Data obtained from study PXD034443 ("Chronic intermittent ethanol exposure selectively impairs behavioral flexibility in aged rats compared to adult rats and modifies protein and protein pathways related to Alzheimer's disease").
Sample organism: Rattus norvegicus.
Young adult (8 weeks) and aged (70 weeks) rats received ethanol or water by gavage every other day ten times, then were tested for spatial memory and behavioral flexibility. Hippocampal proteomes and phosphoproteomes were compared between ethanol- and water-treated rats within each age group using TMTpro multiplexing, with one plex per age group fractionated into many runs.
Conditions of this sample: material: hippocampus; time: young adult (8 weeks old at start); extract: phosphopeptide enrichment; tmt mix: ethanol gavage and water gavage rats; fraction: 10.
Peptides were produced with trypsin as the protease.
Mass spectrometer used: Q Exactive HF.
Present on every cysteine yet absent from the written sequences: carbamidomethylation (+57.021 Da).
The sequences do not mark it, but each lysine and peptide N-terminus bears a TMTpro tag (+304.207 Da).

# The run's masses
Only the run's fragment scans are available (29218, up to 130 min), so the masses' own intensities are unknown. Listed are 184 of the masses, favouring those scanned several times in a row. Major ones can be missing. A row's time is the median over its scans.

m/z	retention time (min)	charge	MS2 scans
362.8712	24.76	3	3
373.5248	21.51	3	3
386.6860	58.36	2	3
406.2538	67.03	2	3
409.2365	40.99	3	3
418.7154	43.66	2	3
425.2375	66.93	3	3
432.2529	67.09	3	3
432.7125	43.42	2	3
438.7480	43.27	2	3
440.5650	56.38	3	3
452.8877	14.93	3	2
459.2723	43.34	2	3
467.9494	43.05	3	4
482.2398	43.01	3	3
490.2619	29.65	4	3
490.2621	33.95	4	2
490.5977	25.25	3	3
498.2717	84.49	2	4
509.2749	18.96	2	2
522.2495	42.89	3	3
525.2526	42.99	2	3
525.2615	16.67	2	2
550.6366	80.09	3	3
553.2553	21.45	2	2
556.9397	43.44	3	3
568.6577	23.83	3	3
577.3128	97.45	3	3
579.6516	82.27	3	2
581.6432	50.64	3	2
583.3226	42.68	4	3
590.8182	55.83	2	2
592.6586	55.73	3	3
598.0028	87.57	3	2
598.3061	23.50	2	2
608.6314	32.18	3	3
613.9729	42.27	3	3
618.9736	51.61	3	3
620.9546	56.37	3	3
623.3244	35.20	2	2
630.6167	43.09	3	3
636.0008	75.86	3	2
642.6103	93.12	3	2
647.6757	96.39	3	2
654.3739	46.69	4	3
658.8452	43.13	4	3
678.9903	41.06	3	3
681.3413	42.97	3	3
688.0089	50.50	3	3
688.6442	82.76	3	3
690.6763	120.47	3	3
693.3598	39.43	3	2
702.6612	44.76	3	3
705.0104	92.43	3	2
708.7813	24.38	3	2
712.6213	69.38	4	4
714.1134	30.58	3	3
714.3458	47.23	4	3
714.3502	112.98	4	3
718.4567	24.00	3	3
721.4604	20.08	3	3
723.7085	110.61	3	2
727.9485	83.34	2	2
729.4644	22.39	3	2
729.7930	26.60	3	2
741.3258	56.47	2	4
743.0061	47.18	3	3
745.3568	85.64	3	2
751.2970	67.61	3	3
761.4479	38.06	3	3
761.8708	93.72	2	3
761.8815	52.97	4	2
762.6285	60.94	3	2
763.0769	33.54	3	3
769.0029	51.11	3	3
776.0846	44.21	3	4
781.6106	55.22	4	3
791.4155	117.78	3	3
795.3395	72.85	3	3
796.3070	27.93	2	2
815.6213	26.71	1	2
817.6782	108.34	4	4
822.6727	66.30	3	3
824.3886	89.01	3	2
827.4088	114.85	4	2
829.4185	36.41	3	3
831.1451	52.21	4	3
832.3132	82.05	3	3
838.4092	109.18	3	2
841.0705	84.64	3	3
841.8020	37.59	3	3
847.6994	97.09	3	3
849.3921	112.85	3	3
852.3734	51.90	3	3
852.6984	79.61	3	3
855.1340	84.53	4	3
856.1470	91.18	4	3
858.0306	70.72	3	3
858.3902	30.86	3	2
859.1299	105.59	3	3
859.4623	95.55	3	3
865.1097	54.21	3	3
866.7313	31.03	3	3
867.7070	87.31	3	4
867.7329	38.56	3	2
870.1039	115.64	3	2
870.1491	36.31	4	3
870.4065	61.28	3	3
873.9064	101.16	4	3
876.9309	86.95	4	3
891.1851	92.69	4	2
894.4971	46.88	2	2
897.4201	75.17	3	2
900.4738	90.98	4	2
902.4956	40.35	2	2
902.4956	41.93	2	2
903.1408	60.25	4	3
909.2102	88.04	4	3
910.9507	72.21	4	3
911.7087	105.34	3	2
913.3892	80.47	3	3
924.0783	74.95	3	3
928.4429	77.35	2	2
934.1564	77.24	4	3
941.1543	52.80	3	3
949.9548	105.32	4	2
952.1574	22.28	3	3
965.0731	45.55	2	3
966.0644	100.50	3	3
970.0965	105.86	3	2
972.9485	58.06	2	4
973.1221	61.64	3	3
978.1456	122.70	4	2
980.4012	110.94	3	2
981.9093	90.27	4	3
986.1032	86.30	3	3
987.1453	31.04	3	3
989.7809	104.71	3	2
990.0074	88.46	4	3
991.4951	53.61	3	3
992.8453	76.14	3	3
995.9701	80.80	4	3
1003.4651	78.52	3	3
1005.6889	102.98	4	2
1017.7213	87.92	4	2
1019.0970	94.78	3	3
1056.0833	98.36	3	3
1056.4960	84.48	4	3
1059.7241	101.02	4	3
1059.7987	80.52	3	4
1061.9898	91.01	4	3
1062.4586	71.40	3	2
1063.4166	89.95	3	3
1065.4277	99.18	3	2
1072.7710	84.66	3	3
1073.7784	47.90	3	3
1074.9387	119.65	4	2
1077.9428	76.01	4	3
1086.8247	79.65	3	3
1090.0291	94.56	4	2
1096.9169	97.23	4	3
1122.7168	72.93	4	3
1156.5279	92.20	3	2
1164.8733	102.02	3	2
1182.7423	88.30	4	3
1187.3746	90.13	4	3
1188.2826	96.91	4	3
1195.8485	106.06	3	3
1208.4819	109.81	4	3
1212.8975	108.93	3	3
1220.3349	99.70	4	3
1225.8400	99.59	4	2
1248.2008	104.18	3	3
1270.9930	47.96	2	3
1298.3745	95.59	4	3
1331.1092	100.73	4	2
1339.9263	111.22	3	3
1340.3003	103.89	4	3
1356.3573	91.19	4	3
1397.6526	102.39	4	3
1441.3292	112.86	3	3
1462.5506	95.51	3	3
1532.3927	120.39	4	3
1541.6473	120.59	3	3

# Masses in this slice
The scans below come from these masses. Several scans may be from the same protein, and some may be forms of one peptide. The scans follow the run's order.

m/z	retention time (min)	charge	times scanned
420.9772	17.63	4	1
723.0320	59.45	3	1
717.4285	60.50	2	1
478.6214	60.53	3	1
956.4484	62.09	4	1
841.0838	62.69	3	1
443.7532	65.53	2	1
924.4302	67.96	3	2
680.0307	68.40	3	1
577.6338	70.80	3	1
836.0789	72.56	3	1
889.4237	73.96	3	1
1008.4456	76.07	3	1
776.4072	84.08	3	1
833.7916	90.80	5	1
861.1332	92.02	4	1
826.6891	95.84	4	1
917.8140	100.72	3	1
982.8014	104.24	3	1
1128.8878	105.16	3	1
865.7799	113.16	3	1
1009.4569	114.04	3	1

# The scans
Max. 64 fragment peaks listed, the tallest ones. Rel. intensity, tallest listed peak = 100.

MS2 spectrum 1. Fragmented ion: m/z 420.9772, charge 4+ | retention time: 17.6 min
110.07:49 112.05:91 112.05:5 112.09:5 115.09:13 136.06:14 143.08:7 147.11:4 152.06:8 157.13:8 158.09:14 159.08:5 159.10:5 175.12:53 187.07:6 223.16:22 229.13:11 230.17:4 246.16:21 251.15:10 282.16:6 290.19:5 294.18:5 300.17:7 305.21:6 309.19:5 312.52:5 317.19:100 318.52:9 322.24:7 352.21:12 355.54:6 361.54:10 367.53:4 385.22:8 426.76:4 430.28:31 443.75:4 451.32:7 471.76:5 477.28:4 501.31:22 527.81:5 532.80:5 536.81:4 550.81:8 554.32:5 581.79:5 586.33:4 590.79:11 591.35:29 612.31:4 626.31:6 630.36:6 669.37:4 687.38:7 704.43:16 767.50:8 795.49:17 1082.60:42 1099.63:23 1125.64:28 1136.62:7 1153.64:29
Ranked matches:
* AQQPAS(+79.97)RGALAAR [fairly high, 90%]
From: Xylosyltransferase 1 (Xylt1, A0A0G2K6K1)
Annotated peaks: 112.09 -> immonium R-NH3; 158.09 -> y1-NH3; 159.10 -> y3^2; 175.12 -> y1; 229.13 -> y2-NH3; 246.16 -> y2; 300.17 -> y3-NH3; 305.21 -> whole tag; 317.19 -> y3; 430.28 -> y4; 501.31 -> y5; 581.79 -> b8-H2O^2; 590.79 -> b8^2; 626.31 -> b9^2; 1082.60 -> b8-H3PO4; 1153.64 -> b9-H3PO4

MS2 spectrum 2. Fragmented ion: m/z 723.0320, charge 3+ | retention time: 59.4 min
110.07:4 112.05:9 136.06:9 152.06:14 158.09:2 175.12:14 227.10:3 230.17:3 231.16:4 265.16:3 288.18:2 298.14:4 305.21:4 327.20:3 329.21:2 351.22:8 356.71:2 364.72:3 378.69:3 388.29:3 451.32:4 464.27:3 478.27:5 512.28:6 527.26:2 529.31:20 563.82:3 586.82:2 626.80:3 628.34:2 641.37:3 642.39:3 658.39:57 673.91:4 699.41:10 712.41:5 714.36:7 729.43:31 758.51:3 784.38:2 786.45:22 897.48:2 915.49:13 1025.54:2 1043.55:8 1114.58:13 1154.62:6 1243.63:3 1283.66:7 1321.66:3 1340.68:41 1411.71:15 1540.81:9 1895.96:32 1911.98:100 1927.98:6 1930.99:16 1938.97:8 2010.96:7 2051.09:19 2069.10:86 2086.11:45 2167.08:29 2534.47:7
Ranked matches:
* RNT(+79.97)APEAQESGLPSGLR [high, 99%]
From: Ankyrin repeat domain-containing protein 34A (Ankrd34a, Q5BJT1)
Annotated peaks: 158.09 -> y1-NH3; 175.12 -> y1; 227.10 -> internal PE; 231.16 -> b1^2; 265.16 -> y5^2; 288.18 -> b2^2; 298.14 -> internal APE; 305.21 -> whole tag; 378.69 -> b3^2; 478.27 -> b6-H3PO4^2; 512.28 -> y5-NH3; 527.26 -> b6^2; 529.31 -> y5; 626.80 -> b8^2; 642.39 -> y6; 658.39 -> b3-H3PO4; 699.41 -> y7; 714.36 -> b11-H3PO4^2; 729.43 -> b4-H3PO4; 786.45 -> y8; 897.48 -> y9-H2O; 915.49 -> y9; 1025.54 -> y10-H2O; 1043.55 -> y10; 1114.58 -> y11; 1154.62 -> b8-H3PO4; 1243.63 -> y12; 1283.66 -> b9-H3PO4; 1340.68 -> y13; 1411.71 -> y14; 1540.81 -> b12-H3PO4; 2167.08 -> precursor

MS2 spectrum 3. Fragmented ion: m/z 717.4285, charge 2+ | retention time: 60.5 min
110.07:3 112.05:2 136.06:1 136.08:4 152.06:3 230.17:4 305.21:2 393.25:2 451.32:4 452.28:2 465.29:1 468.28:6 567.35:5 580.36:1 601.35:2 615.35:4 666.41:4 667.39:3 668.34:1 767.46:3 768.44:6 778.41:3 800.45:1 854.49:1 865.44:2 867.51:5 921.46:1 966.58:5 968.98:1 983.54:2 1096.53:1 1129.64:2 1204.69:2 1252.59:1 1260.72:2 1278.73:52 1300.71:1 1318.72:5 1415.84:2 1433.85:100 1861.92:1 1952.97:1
Ranked matches:
* YVVTSEK [high, 99%]
From: Microtubule-associated protein 1A (Map1a, P34926)
Annotated peaks: 136.08 -> immonium Y; 305.21 -> whole tag; 451.32 -> y1; 468.28 -> b1; 567.35 -> b2; 580.36 -> y2; 666.41 -> b3; 667.39 -> y3; 767.46 -> b4; 768.44 -> y4; 854.49 -> b5; 867.51 -> y5; 966.58 -> y6; 983.54 -> b6; 1433.85 -> precursor

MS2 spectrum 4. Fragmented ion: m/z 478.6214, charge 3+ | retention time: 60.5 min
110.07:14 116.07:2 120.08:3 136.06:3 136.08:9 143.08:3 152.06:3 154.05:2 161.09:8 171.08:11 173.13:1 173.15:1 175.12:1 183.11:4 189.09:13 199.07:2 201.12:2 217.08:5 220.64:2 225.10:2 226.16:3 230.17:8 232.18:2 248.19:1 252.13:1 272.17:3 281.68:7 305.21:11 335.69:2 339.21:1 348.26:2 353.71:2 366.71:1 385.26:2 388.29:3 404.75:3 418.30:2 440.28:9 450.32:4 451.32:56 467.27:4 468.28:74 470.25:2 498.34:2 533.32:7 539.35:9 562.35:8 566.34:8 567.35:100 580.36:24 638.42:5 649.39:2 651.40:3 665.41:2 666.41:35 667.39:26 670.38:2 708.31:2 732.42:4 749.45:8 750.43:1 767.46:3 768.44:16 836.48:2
The same neutral mass as scan 3, at another charge and at about the same time. The peaks in common include that scan's b1, b2, b3, b4, y1, y2, y3 and y4.
Ranked matches:
* YVVTSEK [high, 99%]
From: Microtubule-associated protein 1A (Map1a, P34926)
Annotated peaks: 136.08 -> immonium Y; 161.09 -> internal TS-CO; 171.08 -> internal TS-H2O; 173.13 -> internal VT-CO; 183.11 -> internal VT-H2O; 189.09 -> internal TS; 199.07 -> internal SE-H2O; 201.12 -> internal VT; 217.08 -> internal SE; 226.16 -> y1^2; 281.68 -> y2-H2O^2; 305.21 -> whole tag; 440.28 -> a1; 451.32 -> y1; 468.28 -> b1; 539.35 -> a2; 562.35 -> y2-H2O; 567.35 -> b2; 580.36 -> y2; 638.42 -> a3; 649.39 -> y3-H2O; 666.41 -> b3; 667.39 -> y3; 749.45 -> b4-H2O; 750.43 -> y4-H2O; 767.46 -> b4; 768.44 -> y4; 836.48 -> b5-H2O

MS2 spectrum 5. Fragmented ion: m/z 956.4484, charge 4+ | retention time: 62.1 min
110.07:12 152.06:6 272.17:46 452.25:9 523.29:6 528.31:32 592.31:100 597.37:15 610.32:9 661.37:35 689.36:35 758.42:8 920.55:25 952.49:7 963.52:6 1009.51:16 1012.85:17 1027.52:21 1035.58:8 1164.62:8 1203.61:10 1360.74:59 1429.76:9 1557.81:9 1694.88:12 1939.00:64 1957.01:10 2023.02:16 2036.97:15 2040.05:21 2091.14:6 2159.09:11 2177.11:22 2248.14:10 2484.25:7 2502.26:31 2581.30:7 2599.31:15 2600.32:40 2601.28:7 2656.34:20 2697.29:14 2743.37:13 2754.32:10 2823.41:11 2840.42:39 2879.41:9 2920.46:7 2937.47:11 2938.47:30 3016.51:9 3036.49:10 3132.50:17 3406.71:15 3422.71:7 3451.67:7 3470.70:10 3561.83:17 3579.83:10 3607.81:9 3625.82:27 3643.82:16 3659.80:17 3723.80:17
Ranked matches:
* M(+15.99)AS(+79.97)PPPSGPPSAAHTPFHQS(+79.97)PVEDKSEPR [fairly high, 90%]
* M(+15.99)ASPPPS(+79.97)GPPSAAHTPFHQS(+79.97)PVEDKSEPR [very low, 10%]
These differ only in where the modification sits.
From: Microtubule-associated protein 1A (Map1a, P34926)
Annotated peaks (top candidate): 110.07 -> immonium H; 272.17 -> y2; 452.25 -> b1; 523.29 -> b2; 592.31 -> b3-H3PO4; 689.36 -> b4-H3PO4; 920.55 -> y5; 1027.52 -> b8-H3PO4; 1035.58 -> y6; 1164.62 -> y7; 1203.61 -> y19-H3PO4^2; 1360.74 -> y9; 1429.76 -> y10-H3PO4; 1557.81 -> y11-H3PO4; 1694.88 -> y12-H3PO4; 1939.00 -> y14-H3PO4; 2036.97 -> y14; 2040.05 -> y15-H3PO4; 2177.11 -> y16-H3PO4; 2248.14 -> y17-H3PO4; 2600.32 -> y21-H3PO4; 2938.47 -> y25-H3PO4

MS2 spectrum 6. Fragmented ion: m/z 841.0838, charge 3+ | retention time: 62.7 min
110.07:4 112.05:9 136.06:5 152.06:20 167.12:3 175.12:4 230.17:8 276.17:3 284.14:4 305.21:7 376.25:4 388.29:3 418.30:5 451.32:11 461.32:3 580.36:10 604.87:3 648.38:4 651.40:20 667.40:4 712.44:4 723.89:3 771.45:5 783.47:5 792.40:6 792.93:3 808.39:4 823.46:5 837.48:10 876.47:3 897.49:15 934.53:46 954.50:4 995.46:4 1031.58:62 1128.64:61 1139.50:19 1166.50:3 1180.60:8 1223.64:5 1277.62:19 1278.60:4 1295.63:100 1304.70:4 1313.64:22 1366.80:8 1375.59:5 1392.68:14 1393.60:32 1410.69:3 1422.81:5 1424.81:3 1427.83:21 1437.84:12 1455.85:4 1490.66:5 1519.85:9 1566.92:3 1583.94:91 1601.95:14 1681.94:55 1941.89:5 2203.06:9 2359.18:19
Ranked matches:
* RHS(+79.97)TEGPEDPPPWAEK [fairly high, 90%]
* RHST(+79.97)EGPEDPPPWAEK [very low, 5%]
These differ only in where the modification sits.
From: Ankyrin repeat domain-containing protein 34A (Ankrd34a, Q5BJT1)
Annotated peaks (top candidate): 110.07 -> immonium H; 284.14 -> internal PW; 305.21 -> whole tag; 451.32 -> y1; 461.32 -> b1; 580.36 -> y2; 651.40 -> y3; 667.40 -> b3-H3PO4; 837.48 -> y4; 897.49 -> b5-H3PO4; 934.53 -> y5; 954.50 -> b6-H3PO4; 995.46 -> b5; 1031.58 -> y6; 1128.64 -> y7; 1180.60 -> b8-H3PO4; 1295.63 -> b9-H3PO4; 1375.59 -> b9-H2O; 1392.68 -> b10-H3PO4; 1393.60 -> b9; 1490.66 -> b10; 1941.89 -> b14

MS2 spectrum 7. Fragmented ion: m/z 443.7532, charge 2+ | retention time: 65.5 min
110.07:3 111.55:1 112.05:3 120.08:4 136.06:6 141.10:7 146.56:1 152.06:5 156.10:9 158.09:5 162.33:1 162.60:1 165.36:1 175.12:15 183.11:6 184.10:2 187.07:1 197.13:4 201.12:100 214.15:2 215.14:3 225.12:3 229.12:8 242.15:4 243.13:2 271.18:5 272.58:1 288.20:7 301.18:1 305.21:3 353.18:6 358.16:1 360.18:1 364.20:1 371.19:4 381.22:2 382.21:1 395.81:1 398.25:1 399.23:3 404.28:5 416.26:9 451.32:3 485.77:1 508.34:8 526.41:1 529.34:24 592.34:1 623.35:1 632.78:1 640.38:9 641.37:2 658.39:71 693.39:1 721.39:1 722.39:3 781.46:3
Ranked matches: no confident match

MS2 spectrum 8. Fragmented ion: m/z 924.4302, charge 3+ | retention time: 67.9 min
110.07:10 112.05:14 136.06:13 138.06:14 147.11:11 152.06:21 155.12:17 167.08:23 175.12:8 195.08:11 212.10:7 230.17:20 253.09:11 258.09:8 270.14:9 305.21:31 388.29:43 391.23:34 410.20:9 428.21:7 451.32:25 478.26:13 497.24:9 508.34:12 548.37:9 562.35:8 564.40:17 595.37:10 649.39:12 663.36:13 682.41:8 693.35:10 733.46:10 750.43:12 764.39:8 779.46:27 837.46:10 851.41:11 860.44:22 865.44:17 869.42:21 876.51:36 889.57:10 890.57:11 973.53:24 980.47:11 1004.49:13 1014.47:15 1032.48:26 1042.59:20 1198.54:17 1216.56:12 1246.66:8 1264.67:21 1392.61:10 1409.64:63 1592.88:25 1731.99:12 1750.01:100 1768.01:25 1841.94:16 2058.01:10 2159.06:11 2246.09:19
Ranked matches:
* STDSSSYPSPCASPS(+79.97)PPSSGK [medium, 80%]
* STDSSSYPSPCAS(+79.97)PSPPSSGK [very low, 15%]
These differ only in where the modification sits.
From: 3'-5' RNA helicase YTHDC2 (Ythdc2, A0A8I5ZKH1)
Annotated peaks (top candidate): 305.21 -> whole tag; 451.32 -> y1; 508.34 -> y2; 595.37 -> y3; 682.41 -> y4; 779.46 -> y5; 851.41 -> b6-H2O; 869.42 -> b6; 876.51 -> y6; 1004.49 -> a7; 1014.47 -> b7-H2O; 1032.48 -> b7; 1042.59 -> y8-H3PO4; 1198.54 -> b9-H2O; 1216.56 -> b9

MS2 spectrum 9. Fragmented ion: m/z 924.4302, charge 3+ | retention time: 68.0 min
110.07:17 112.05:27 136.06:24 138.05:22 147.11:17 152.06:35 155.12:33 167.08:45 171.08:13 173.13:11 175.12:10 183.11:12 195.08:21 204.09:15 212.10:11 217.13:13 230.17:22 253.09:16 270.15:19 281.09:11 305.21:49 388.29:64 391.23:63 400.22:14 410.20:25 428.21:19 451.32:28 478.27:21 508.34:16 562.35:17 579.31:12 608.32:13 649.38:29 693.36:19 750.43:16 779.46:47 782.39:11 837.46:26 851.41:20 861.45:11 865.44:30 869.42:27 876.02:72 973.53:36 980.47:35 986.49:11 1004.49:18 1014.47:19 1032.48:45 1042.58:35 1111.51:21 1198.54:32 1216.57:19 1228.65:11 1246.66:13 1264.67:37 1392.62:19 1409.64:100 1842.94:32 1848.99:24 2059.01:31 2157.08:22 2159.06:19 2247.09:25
Ranked matches:
* STDSSSYPSPCASPS(+79.97)PPSSGK [fairly high, 85%]
From: 3'-5' RNA helicase YTHDC2 (Ythdc2, A0A8I5ZKH1)
Annotated peaks: 305.21 -> whole tag; 451.32 -> y1; 508.34 -> y2; 608.32 -> b3; 779.46 -> y5; 782.39 -> b5; 851.41 -> b6-H2O; 869.42 -> b6; 1004.49 -> a7; 1014.47 -> b7-H2O; 1032.48 -> b7; 1042.58 -> y8-H3PO4; 1216.57 -> b9

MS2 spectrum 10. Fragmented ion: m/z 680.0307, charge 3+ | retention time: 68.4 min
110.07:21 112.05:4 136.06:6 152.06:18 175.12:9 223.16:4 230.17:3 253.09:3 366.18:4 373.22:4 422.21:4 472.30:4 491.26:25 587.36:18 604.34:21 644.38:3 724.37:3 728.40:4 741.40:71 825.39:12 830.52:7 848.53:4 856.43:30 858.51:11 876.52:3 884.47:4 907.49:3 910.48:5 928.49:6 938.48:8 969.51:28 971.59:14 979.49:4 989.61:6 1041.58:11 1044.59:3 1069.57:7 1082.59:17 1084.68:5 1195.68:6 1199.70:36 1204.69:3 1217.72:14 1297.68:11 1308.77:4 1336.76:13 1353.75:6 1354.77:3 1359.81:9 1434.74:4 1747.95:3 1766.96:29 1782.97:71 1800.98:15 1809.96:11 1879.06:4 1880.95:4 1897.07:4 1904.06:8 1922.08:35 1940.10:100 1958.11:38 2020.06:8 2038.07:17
Ranked matches:
* RGS(+79.97)GTLLLDHISQTR [high, 99%]
From: Ankyrin repeat domain-containing protein 34A (Ankrd34a, Q5BJT1)
Annotated peaks: 110.07 -> immonium H; 175.12 -> y1; 253.09 -> internal DH; 366.18 -> internal LDH; 373.22 -> b5-H3PO4^2; 422.21 -> b5^2; 491.26 -> y4; 587.36 -> b3-H3PO4; 604.34 -> y5; 644.38 -> b4-H3PO4; 724.37 -> y6-NH3; 741.40 -> y6; 825.39 -> b5-H2O; 856.43 -> y7; 858.51 -> b6-H3PO4; 938.48 -> b6-H2O; 969.51 -> y8; 971.59 -> b7-H3PO4; 1041.58 -> a7; 1069.57 -> b7; 1082.59 -> y9; 1084.68 -> b8-H3PO4; 1195.68 -> y10; 1199.70 -> b9-H3PO4; 1297.68 -> b9; 1336.76 -> b10-H3PO4; 1353.75 -> y12; 1434.74 -> b10; 2038.07 -> precursor

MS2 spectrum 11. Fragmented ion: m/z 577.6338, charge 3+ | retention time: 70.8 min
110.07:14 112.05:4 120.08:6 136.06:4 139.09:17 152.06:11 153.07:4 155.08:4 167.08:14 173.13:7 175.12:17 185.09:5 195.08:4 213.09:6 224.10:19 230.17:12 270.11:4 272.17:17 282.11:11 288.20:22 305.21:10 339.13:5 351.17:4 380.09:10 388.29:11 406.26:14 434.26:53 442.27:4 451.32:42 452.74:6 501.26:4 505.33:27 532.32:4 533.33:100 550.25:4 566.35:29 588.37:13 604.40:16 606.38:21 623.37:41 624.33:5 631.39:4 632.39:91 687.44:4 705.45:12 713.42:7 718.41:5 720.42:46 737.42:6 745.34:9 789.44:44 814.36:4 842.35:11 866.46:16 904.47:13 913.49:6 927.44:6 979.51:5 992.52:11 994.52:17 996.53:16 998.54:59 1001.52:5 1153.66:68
Ranked matches:
* EVVPDS(+79.97)PGDK [high, 99%]
From: Microtubule-associated protein 1A (Map1a, P34926)
Annotated peaks: 155.08 -> internal PG; 185.09 -> internal PD-CO; 213.09 -> internal PD; 270.11 -> internal PGD; 305.21 -> whole tag; 380.09 -> internal PDS(+79.97); 406.26 -> a1; 434.26 -> b1; 451.32 -> y1; 452.74 -> y6-H3PO4^2; 501.26 -> y7-H3PO4^2; 505.33 -> a2; 533.33 -> b2; 550.25 -> y7^2; 566.35 -> y2; 604.40 -> a3; 623.37 -> y3; 632.39 -> b3; 720.42 -> y4; 789.44 -> y5-H3PO4; 904.47 -> y6-H3PO4; 913.49 -> b6-H3PO4; 1001.52 -> y7-H3PO4

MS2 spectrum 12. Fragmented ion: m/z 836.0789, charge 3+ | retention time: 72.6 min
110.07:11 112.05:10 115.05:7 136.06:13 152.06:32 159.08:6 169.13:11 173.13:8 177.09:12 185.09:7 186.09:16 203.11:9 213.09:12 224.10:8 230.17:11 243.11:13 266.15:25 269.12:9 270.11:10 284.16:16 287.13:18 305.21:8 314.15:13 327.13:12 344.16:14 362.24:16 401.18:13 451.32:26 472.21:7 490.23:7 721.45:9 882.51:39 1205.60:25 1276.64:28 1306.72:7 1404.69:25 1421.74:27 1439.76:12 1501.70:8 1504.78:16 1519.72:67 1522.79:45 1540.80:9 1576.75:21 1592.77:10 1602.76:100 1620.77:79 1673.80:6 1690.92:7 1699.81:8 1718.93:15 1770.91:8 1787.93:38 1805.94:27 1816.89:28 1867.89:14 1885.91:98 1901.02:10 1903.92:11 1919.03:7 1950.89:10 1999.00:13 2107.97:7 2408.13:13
Ranked matches:
* GPPTRS(+79.97)PQAQDTPVSIAGGQTG [fairly high, 90%]
* GPPT(+79.97)RSPQAQDTPVSIAGGQTG [very low, 5%]
These differ only in where the modification sits.
From: a variant or close relative of Microtubule-associated protein 1A (Map1a, P34926)
Annotated peaks (top candidate): 115.05 -> internal GG; 159.08 -> y2-H2O; 177.09 -> y2; 186.09 -> internal GQ; 243.11 -> internal GGQ; 266.15 -> internal PVS-H2O; 284.16 -> internal PVS; 287.13 -> y3-H2O; 305.21 -> whole tag; 314.15 -> internal AGGQ; 344.16 -> y4-H2O; 362.24 -> b1; 401.18 -> y5-H2O; 472.21 -> y6-H2O; 490.23 -> y6; 882.51 -> b6-H3PO4; 1205.60 -> b8; 1276.64 -> b9; 1306.72 -> b10-H3PO4; 1404.69 -> b10; 1421.74 -> b11-H3PO4; 1501.70 -> b11-H2O; 1519.72 -> b11; 1522.79 -> b12-H3PO4; 1592.77 -> a12; 1602.76 -> b12-H2O; 1620.77 -> b12; 1699.81 -> b13-H2O; 1805.94 -> b15-H3PO4; 1816.89 -> b14; 1885.91 -> b15-H2O; 1903.92 -> b15; 1919.03 -> b16-H3PO4; 1950.89 -> y19; 1999.00 -> b16-H2O

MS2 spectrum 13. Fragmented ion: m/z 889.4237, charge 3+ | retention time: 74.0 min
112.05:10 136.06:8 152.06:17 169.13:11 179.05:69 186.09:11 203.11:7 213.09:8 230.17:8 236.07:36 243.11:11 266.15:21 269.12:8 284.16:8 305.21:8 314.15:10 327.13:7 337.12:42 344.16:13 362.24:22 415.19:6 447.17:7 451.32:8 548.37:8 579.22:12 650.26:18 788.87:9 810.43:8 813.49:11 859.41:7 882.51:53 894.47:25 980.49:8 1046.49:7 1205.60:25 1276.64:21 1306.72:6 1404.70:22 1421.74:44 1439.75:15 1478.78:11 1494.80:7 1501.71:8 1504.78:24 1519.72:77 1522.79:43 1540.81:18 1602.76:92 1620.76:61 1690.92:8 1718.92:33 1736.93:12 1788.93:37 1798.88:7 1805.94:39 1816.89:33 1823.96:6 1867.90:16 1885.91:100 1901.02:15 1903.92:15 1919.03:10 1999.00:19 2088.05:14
Relative to scan 12, the neutral mass is about 160.03 Da heavier. Shared peaks include that scan's b1, b8, b9, b10, b11, b12, b14 and b15. Shifted by that mass: scan 12's y2 to 337.12 (y3 here), y6 to 650.26 (y7 here).
Ranked matches:
* GPPTRS(+79.97)PQAQDTPVSIAGGQTGC [high, 98%]
From: a variant or close relative of Microtubule-associated protein 1A (Map1a, P34926)
Annotated peaks: 179.05 -> y1; 186.09 -> internal GQ; 236.07 -> y2; 243.11 -> internal GGQ; 266.15 -> internal PVS-H2O; 284.16 -> internal PVS; 305.21 -> whole tag; 314.15 -> internal AGGQ; 337.12 -> y3; 344.16 -> internal GGQT; 362.24 -> b1; 447.17 -> y4-H2O; 579.22 -> y6; 650.26 -> y7; 810.43 -> b13-H3PO4^2; 813.49 -> b5; 859.41 -> b13^2; 882.51 -> b6-H3PO4; 980.49 -> b6; 1046.49 -> y11; 1205.60 -> b8; 1276.64 -> b9; 1306.72 -> b10-H3PO4; 1404.70 -> b10; 1421.74 -> b11-H3PO4; 1501.71 -> b11-H2O; 1519.72 -> b11; 1522.79 -> b12-H3PO4; 1602.76 -> b12-H2O; 1620.76 -> b12; 1718.92 -> b14-H3PO4; 1798.88 -> b14-H2O; 1805.94 -> b15-H3PO4; 1816.89 -> b14; 1885.91 -> b15-H2O; 1903.92 -> b15; 1919.03 -> b16-H3PO4; 1999.00 -> b16-H2O; 2088.05 -> b17

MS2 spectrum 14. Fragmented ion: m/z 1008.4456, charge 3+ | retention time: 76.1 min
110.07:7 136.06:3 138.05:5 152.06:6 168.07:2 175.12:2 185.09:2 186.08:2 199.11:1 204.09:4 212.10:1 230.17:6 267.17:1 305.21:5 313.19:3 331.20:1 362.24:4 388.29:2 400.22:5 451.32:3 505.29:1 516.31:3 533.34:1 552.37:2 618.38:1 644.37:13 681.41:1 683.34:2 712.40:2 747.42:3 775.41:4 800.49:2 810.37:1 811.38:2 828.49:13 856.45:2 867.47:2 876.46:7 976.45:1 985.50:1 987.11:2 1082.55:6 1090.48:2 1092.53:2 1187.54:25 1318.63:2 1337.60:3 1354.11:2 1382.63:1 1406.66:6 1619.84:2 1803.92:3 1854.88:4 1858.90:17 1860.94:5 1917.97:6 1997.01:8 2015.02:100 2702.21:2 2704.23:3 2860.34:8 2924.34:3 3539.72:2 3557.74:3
Ranked matches:
* AELEEM(+15.99)EETHPS(+79.97)DEEGEETK [fairly high, 90%]
From: Microtubule-associated protein 1A (Map1a, P34926)
Annotated peaks: 110.07 -> immonium H; 305.21 -> whole tag; 451.32 -> y1; 505.29 -> b2; 552.37 -> y2; 618.38 -> b3; 681.41 -> y3; 747.42 -> b4; 867.47 -> y5; 876.46 -> b5; 987.11 -> precursor-CH4SO^3; 1318.63 -> b9-CH4SO; 1382.63 -> b9; 1406.66 -> y10-H3PO4

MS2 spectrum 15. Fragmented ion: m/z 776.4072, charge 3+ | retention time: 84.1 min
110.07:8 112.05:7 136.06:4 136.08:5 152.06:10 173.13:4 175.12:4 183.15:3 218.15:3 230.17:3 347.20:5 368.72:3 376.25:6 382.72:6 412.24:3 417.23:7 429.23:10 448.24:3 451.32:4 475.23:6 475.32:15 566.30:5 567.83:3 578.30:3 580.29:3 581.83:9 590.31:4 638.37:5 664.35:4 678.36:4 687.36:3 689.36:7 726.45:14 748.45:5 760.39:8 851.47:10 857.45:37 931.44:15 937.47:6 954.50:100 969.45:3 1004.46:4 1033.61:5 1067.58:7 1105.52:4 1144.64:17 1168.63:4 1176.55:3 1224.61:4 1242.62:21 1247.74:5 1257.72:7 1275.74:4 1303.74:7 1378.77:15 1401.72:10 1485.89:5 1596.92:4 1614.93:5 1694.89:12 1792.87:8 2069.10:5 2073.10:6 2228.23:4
Ranked matches:
* RYS(+79.97)ASPLTLPPAGSVSSPR [high, 99%]
From: Ankyrin repeat domain-containing protein 34A (Ankrd34a, Q5BJT1)
Annotated peaks: 136.08 -> immonium Y; 175.12 -> y1; 347.20 -> b3-H3PO4^2; 382.72 -> b4-H3PO4^2; 429.23 -> y9^2; 475.23 -> b5^2; 580.29 -> b7^2; 581.83 -> b8-H3PO4^2; 638.37 -> b9-H3PO4^2; 678.36 -> b9-H2O^2; 687.36 -> b9^2; 689.36 -> y7; 760.39 -> y8; 851.47 -> b5-H3PO4; 857.45 -> y9; 931.44 -> b5-H2O; 937.47 -> y10-NH3; 954.50 -> y10; 1067.58 -> y11; 1168.63 -> y12; 1242.62 -> b8-H2O; 1275.74 -> b9-H3PO4; 1378.77 -> y14

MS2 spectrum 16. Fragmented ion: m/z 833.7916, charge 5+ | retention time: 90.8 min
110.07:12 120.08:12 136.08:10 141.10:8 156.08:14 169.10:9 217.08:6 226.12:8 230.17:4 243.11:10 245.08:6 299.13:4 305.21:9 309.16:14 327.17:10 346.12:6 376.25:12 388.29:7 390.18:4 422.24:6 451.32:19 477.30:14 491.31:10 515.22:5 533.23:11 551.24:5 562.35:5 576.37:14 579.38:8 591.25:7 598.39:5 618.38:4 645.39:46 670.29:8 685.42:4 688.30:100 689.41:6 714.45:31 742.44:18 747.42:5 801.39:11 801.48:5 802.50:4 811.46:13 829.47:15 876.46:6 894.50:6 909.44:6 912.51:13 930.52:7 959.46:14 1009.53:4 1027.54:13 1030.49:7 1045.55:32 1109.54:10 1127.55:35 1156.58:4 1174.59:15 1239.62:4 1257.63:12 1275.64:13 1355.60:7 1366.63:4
Ranked matches:
* AELEEMEETHPSDEEGEETKAES(+79.97)FYQK [low, 40%]
* AELEEMEETHPS(+79.97)DEEGEETKAESFYQK [very low, 35%]
* AELEEMEETHPSDEEGEET(+79.97)KAESFYQK [very low, 15%]
These differ only in where the modification sits.
From: Microtubule-associated protein 1A (Map1a, P34926)
Annotated peaks (top candidate): 110.07 -> immonium H; 120.08 -> immonium F; 136.08 -> immonium Y; 305.21 -> whole tag; 376.25 -> b1; 451.32 -> y1; 477.30 -> a2; 562.35 -> y2-NH3; 579.38 -> y2; 618.38 -> b3; 742.44 -> y3; 747.42 -> b4; 876.46 -> b5; 1366.63 -> b9

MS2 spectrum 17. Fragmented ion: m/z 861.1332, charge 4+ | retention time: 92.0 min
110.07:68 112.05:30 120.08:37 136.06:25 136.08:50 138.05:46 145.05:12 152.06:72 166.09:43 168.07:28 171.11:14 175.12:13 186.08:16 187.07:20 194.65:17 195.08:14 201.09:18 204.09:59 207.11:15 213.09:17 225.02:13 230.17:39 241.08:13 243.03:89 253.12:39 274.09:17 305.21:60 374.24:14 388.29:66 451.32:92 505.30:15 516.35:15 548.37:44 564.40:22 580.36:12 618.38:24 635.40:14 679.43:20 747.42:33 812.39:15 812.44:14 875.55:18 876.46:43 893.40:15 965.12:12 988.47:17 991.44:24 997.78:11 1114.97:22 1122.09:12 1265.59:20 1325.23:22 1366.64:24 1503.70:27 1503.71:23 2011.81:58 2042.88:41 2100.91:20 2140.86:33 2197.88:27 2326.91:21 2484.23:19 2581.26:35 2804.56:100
Compared with scan 14, this peptide measures about 418.19 Da heavier. Shared peaks include scan 14's b2, b3, b4 and b5.
Ranked matches:
* AELEEMEETHPS(+79.97)DEEGEETKAESF [medium, 80%]
* AELEEMEETHPSDEEGEET(+79.97)KAESF [very low, 15%]
These differ only in where the modification sits.
From: Microtubule-associated protein 1A (Map1a, P34926)
Annotated peaks (top candidate): 110.07 -> immonium H; 120.08 -> immonium F; 166.09 -> y1; 253.12 -> y2; 305.21 -> whole tag; 505.30 -> b2; 618.38 -> b3; 747.42 -> b4; 876.46 -> b5; 1114.97 -> b17-H3PO4^2; 1265.59 -> b8; 1366.64 -> b9; 1503.70 -> b10; 2011.81 -> b14; 2042.88 -> b15-H3PO4; 2140.86 -> b15; 2197.88 -> b16; 2326.91 -> b17

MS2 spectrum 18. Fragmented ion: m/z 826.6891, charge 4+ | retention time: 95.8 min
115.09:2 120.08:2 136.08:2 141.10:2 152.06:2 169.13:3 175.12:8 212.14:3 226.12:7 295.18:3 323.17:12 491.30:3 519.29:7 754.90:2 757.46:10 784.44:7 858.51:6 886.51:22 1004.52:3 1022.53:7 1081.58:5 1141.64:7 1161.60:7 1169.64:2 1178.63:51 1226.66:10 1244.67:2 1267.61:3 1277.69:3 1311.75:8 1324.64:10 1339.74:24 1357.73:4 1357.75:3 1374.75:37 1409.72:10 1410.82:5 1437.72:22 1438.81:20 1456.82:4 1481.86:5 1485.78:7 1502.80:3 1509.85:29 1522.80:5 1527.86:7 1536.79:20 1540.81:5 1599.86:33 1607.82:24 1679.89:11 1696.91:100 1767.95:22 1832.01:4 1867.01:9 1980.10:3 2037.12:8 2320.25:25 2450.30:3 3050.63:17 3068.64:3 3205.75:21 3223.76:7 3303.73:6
Ranked matches:
* RLNS(+79.97)EPWGLVAPPQPVPPAEGRPGLER [high, 99%]
From: Ankyrin repeat domain-containing protein 34A (Ankrd34a, Q5BJT1)
Annotated peaks: 175.12 -> y1; 226.12 -> internal PQ; 323.17 -> internal PPQ; 519.29 -> internal PPQPV; 757.46 -> b4-H3PO4; 784.44 -> y7; 886.51 -> b5-H3PO4; 1081.58 -> y10; 1161.60 -> y11-NH3; 1169.64 -> b7-H3PO4; 1178.63 -> y11; 1226.66 -> b8-H3PO4; 1267.61 -> b7; 1277.69 -> y12; 1324.64 -> b8; 1339.74 -> b9-H3PO4; 1357.73 -> y13-NH3; 1374.75 -> y13; 1409.72 -> a9; 1437.72 -> b9; 1438.81 -> b10-H3PO4; 1485.78 -> y14-NH3; 1502.80 -> y14; 1509.85 -> b11-H3PO4; 1536.79 -> b10; 1599.86 -> y15; 1607.82 -> b11; 1679.89 -> y16-NH3; 1696.91 -> y16; 1767.95 -> y17; 1832.01 -> b14-H3PO4; 1867.01 -> y18; 1980.10 -> y19; 2037.12 -> y20; 3303.73 -> precursor

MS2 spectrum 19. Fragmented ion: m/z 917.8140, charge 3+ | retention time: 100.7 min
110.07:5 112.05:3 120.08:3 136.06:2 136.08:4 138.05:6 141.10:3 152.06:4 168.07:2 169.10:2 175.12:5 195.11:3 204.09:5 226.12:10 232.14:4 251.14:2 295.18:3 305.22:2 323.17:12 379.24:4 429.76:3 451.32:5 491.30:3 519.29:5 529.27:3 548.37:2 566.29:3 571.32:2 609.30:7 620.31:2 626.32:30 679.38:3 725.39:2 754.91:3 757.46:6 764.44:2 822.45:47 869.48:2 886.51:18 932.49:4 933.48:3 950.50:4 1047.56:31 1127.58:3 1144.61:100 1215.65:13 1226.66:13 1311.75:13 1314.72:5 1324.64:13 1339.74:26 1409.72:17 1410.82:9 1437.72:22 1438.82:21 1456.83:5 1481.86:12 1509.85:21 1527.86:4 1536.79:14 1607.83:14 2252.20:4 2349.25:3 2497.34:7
Against scan 18, the neutral mass is about 552.31 Da lighter. Recurring here: that scan's b8, b9, b10, b11 and y1. Shifted by that mass: that scan's y7 to 232.14 (y2 here), y10 to 529.27 (y5 here), y11 to 626.32 (y6 here), y12 to 725.39 (y7 here), y13 to 822.45 (y8 here).
Ranked matches:
* RLNS(+79.97)EPWGLVAPPQPVPPAEGR [high, 99%]
From: Ankyrin repeat domain-containing protein 34A (Ankrd34a, Q5BJT1)
Annotated peaks: 141.10 -> internal AP-CO; 169.10 -> internal AP; 175.12 -> y1; 195.11 -> internal PP; 226.12 -> internal PQ; 232.14 -> y2; 305.22 -> whole tag; 323.17 -> internal PPQ; 379.24 -> b4-H3PO4^2; 519.29 -> internal PPQPV; 529.27 -> y5; 609.30 -> y6-NH3; 626.32 -> y6; 725.39 -> y7; 757.46 -> b4-H3PO4; 822.45 -> y8; 886.51 -> b5-H3PO4; 932.49 -> y9-H2O; 933.48 -> y9-NH3; 950.50 -> y9; 1047.56 -> y10; 1127.58 -> y11-NH3; 1144.61 -> y11; 1215.65 -> y12; 1226.66 -> b8-H3PO4; 1314.72 -> y13; 1324.64 -> b8; 1339.74 -> b9-H3PO4; 1409.72 -> a9; 1437.72 -> b9; 1438.82 -> b10-H3PO4; 1509.85 -> b11-H3PO4; 1536.79 -> b10; 1607.83 -> b11

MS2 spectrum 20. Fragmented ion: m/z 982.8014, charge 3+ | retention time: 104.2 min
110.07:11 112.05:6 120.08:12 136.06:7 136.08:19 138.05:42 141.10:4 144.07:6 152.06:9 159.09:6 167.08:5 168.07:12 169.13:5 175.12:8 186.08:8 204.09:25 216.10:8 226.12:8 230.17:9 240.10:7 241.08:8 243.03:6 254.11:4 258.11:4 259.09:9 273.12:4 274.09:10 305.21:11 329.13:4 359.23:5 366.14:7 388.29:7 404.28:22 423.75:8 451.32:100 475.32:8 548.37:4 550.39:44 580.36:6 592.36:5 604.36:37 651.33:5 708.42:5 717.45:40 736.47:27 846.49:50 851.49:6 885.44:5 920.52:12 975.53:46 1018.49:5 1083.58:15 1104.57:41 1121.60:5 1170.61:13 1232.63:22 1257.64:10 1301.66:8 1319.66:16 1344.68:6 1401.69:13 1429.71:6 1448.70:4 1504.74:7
Ranked matches:
* VAELEEEQSQGSSSYS(+79.97)DWVK [high, 99%]
From: Microtubule-associated protein 1A (Map1a, P34926)
Annotated peaks: 136.08 -> immonium Y; 159.09 -> immonium W; 216.10 -> internal QS; 240.10 -> internal EQ-H2O; 241.08 -> internal EE-H2O; 258.11 -> internal EQ; 259.09 -> internal EE; 273.12 -> internal SQG; 305.21 -> whole tag; 404.28 -> b1; 451.32 -> y1; 475.32 -> b2; 550.39 -> y2; 604.36 -> b3; 717.45 -> b4; 736.47 -> y3; 846.49 -> b5; 851.49 -> y4; 920.52 -> y5-H3PO4; 975.53 -> b6; 1018.49 -> y5; 1083.58 -> y6-H3PO4; 1104.57 -> b7; 1170.61 -> y7-H3PO4; 1232.63 -> b8; 1257.64 -> y8-H3PO4; 1301.66 -> b9-H2O; 1319.66 -> b9; 1344.68 -> y9-H3PO4; 1401.69 -> y10-H3PO4; 1429.71 -> b10-H2O; 1504.74 -> b11

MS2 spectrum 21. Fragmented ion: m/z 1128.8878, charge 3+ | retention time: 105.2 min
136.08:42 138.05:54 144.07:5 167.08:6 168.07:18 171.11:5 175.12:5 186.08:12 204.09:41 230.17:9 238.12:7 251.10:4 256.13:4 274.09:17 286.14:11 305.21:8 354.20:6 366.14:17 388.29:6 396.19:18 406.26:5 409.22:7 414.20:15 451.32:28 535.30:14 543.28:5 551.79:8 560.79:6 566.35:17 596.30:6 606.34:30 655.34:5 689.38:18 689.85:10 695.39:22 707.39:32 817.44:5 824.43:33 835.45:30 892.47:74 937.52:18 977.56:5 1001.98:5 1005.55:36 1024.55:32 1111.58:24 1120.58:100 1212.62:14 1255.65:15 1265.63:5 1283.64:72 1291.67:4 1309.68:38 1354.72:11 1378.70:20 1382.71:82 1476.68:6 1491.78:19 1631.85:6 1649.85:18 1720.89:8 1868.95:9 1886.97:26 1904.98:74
Ranked matches:
* TEATQGLDYVPSAGTIS(+79.97)PTSSLEEDK [high, 99%]
From: Microtubule-associated protein 1A (Map1a, P34926)
Annotated peaks: 136.08 -> immonium Y; 171.11 -> internal GL; 238.12 -> internal PSA-H2O; 256.13 -> internal PSA; 286.14 -> internal GLD; 305.21 -> whole tag; 406.26 -> b1; 414.20 -> internal QGLD; 451.32 -> y1; 535.30 -> b2; 566.35 -> y2; 606.34 -> b3; 655.34 -> y9^2; 689.38 -> b4-H2O; 689.85 -> y10-H3PO4^2; 695.39 -> y3; 707.39 -> b4; 817.44 -> b5-H2O; 824.43 -> y4; 835.45 -> b5; 892.47 -> b6; 937.52 -> y5; 977.56 -> a7; 1001.98 -> y16^2; 1005.55 -> b7; 1024.55 -> y6; 1111.58 -> y7; 1120.58 -> b8; 1212.62 -> y8; 1255.65 -> a9; 1265.63 -> b9-H2O; 1283.64 -> b9; 1291.67 -> y9-H2O; 1309.68 -> y9; 1354.72 -> a10; 1378.70 -> y10-H3PO4; 1382.71 -> b10; 1476.68 -> y10; 1491.78 -> y11-H3PO4; 1649.85 -> y13-H3PO4; 1720.89 -> y14-H3PO4; 1904.98 -> y16-H3PO4

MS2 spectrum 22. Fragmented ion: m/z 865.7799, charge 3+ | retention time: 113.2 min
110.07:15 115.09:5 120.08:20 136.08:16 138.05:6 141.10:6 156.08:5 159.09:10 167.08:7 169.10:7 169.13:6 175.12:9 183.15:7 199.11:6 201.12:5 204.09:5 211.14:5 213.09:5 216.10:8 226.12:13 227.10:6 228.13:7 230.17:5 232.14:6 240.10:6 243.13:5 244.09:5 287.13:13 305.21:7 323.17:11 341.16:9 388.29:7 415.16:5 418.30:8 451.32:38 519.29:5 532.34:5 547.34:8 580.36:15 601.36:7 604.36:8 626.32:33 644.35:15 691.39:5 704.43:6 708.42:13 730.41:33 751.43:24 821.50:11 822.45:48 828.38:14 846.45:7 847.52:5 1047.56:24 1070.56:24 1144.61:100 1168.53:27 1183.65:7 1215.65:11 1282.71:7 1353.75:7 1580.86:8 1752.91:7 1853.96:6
Relative to scan 19, the neutral mass is about 156.10 Da lighter. The peaks in common include that scan's y1, y2, y6, y8, y10, y11 and y12. Shifted by that mass: scan 19's b8 to 1168.53 (b7 here).
Ranked matches:
* LNS(+79.97)EPWGLVAPPQPVPPAEGR [high, 99%]
From: Ankyrin repeat domain-containing protein 34A (Ankrd34a, Q5BJT1)
Annotated peaks: 141.10 -> internal AP-CO; 159.09 -> immonium W; 169.10 -> internal AP; 175.12 -> y1; 199.11 -> internal EP-CO; 226.12 -> internal PQ; 227.10 -> internal EP; 232.14 -> y2; 305.21 -> whole tag; 323.17 -> internal PPQ; 341.16 -> internal PWG; 418.30 -> b1; 519.29 -> internal PPQPV; 532.34 -> b2; 601.36 -> b3-H3PO4; 626.32 -> y6; 730.41 -> b4-H3PO4; 822.45 -> y8; 828.38 -> b4; 1047.56 -> y10; 1070.56 -> b7-H3PO4; 1144.61 -> y11; 1168.53 -> b7; 1183.65 -> b8-H3PO4; 1215.65 -> y12; 1282.71 -> b9-H3PO4; 1353.75 -> b10-H3PO4

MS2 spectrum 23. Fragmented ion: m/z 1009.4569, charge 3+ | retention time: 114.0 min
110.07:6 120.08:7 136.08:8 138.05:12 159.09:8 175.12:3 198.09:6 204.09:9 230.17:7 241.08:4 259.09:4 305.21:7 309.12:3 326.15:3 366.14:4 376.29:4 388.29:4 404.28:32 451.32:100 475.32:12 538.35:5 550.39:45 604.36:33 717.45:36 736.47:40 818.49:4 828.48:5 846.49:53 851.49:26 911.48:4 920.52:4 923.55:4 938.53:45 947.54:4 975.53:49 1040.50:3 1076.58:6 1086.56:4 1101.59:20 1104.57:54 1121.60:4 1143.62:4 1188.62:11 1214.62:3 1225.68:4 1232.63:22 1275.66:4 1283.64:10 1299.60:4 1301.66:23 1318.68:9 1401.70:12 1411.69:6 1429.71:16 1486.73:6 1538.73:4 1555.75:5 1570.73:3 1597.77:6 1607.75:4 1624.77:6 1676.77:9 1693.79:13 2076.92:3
Compared with scan 20, the neutral mass is about 79.97 Da heavier. Recurring here: scan 20's b5, b6, b7, b8, y1, y2, y3 and y4.
Ranked matches:
* VAELEEEQS(+79.97)QGS(+79.97)SSYSDWVK [fairly high, 90%]
* VAELEEEQS(+79.97)QGSS(+79.97)SYSDWVK [very low, 10%]
These differ only in where the modification sits.
From: Microtubule-associated protein 1A (Map1a, P34926)
Annotated peaks (top candidate): 136.08 -> immonium Y; 159.09 -> immonium W; 241.08 -> internal EE-H2O; 259.09 -> internal EE; 305.21 -> whole tag; 376.29 -> a1; 404.28 -> b1; 451.32 -> y1; 475.32 -> b2; 550.39 -> y2; 604.36 -> b3; 717.45 -> b4; 736.47 -> y3; 818.49 -> a5; 828.48 -> b5-H2O; 846.49 -> b5; 851.49 -> y4; 920.52 -> y5-H2O; 938.53 -> y5; 947.54 -> a6; 975.53 -> b6; 1076.58 -> a7; 1086.56 -> b7-H2O; 1101.59 -> y6; 1104.57 -> b7; 1188.62 -> y7; 1214.62 -> b8-H2O; 1232.63 -> b8; 1275.66 -> y8; 1301.66 -> b9-H3PO4; 1401.70 -> y10-H3PO4; 1429.71 -> b10-H3PO4; 1486.73 -> b11-H3PO4

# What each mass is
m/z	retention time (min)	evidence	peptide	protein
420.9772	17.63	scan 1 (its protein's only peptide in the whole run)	AQQPAS(+79.97)RGALAAR	Xylt1 (rests on one peptide)
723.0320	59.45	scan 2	RNT(+79.97)APEAQESGLPSGLR	Ankrd34a
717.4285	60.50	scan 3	YVVTSEK	Map1a
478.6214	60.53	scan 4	YVVTSEK	Map1a
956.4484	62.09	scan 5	M(+15.99)AS(+79.97)PPPSGPPSAAHTPFHQS(+79.97)PVEDKSEPR (site uncertain)	Map1a
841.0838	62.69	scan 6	RHS(+79.97)TEGPEDPPPWAEK (site uncertain)	Ankrd34a
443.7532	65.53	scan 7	unknown	-
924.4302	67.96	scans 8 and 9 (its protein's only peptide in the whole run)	STDSSSYPSPCASPS(+79.97)PPSSGK	Ythdc2 (rests on one peptide)
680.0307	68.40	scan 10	RGS(+79.97)GTLLLDHISQTR	Ankrd34a
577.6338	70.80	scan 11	EVVPDS(+79.97)PGDK	Map1a
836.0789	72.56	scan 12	GPPTRS(+79.97)PQAQDTPVSIAGGQTG (site uncertain)	a variant or close relative of Map1a
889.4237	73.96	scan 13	GPPTRS(+79.97)PQAQDTPVSIAGGQTGC	a variant or close relative of Map1a
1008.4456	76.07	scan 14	AELEEM(+15.99)EETHPS(+79.97)DEEGEETK	Map1a
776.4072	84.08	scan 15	RYS(+79.97)ASPLTLPPAGSVSSPR	Ankrd34a
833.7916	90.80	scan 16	AELEEMEETHPSDEEGEETKAES(+79.97)FYQK (site uncertain)	Map1a
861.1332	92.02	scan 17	AELEEMEETHPS(+79.97)DEEGEETKAESF (site uncertain)	Map1a
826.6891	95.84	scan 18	RLNS(+79.97)EPWGLVAPPQPVPPAEGRPGLER	Ankrd34a
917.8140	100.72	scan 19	RLNS(+79.97)EPWGLVAPPQPVPPAEGR	Ankrd34a
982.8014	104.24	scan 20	VAELEEEQSQGSSSYS(+79.97)DWVK	Map1a
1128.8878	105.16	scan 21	TEATQGLDYVPSAGTIS(+79.97)PTSSLEEDK	Map1a
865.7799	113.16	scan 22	LNS(+79.97)EPWGLVAPPQPVPPAEGR	Ankrd34a
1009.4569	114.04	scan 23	VAELEEEQS(+79.97)QGS(+79.97)SSYSDWVK (site uncertain)	Map1a

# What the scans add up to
- Scans 2, 6, 10, 15, 18, 19 and 22: 7 peptides of Ankyrin repeat domain-containing protein 34A (Ankrd34a, Q5BJT1). These scans cover residues 243-269, 288-303, 313-329, 362-380 and 406-420 of its 495 residues.
- Scans 3, 4, 5, 11, 12, 13, 14, 16, 17, 20, 21 and 23: 10 peptides of Microtubule-associated protein 1A (Map1a, P34926) or of its close relatives.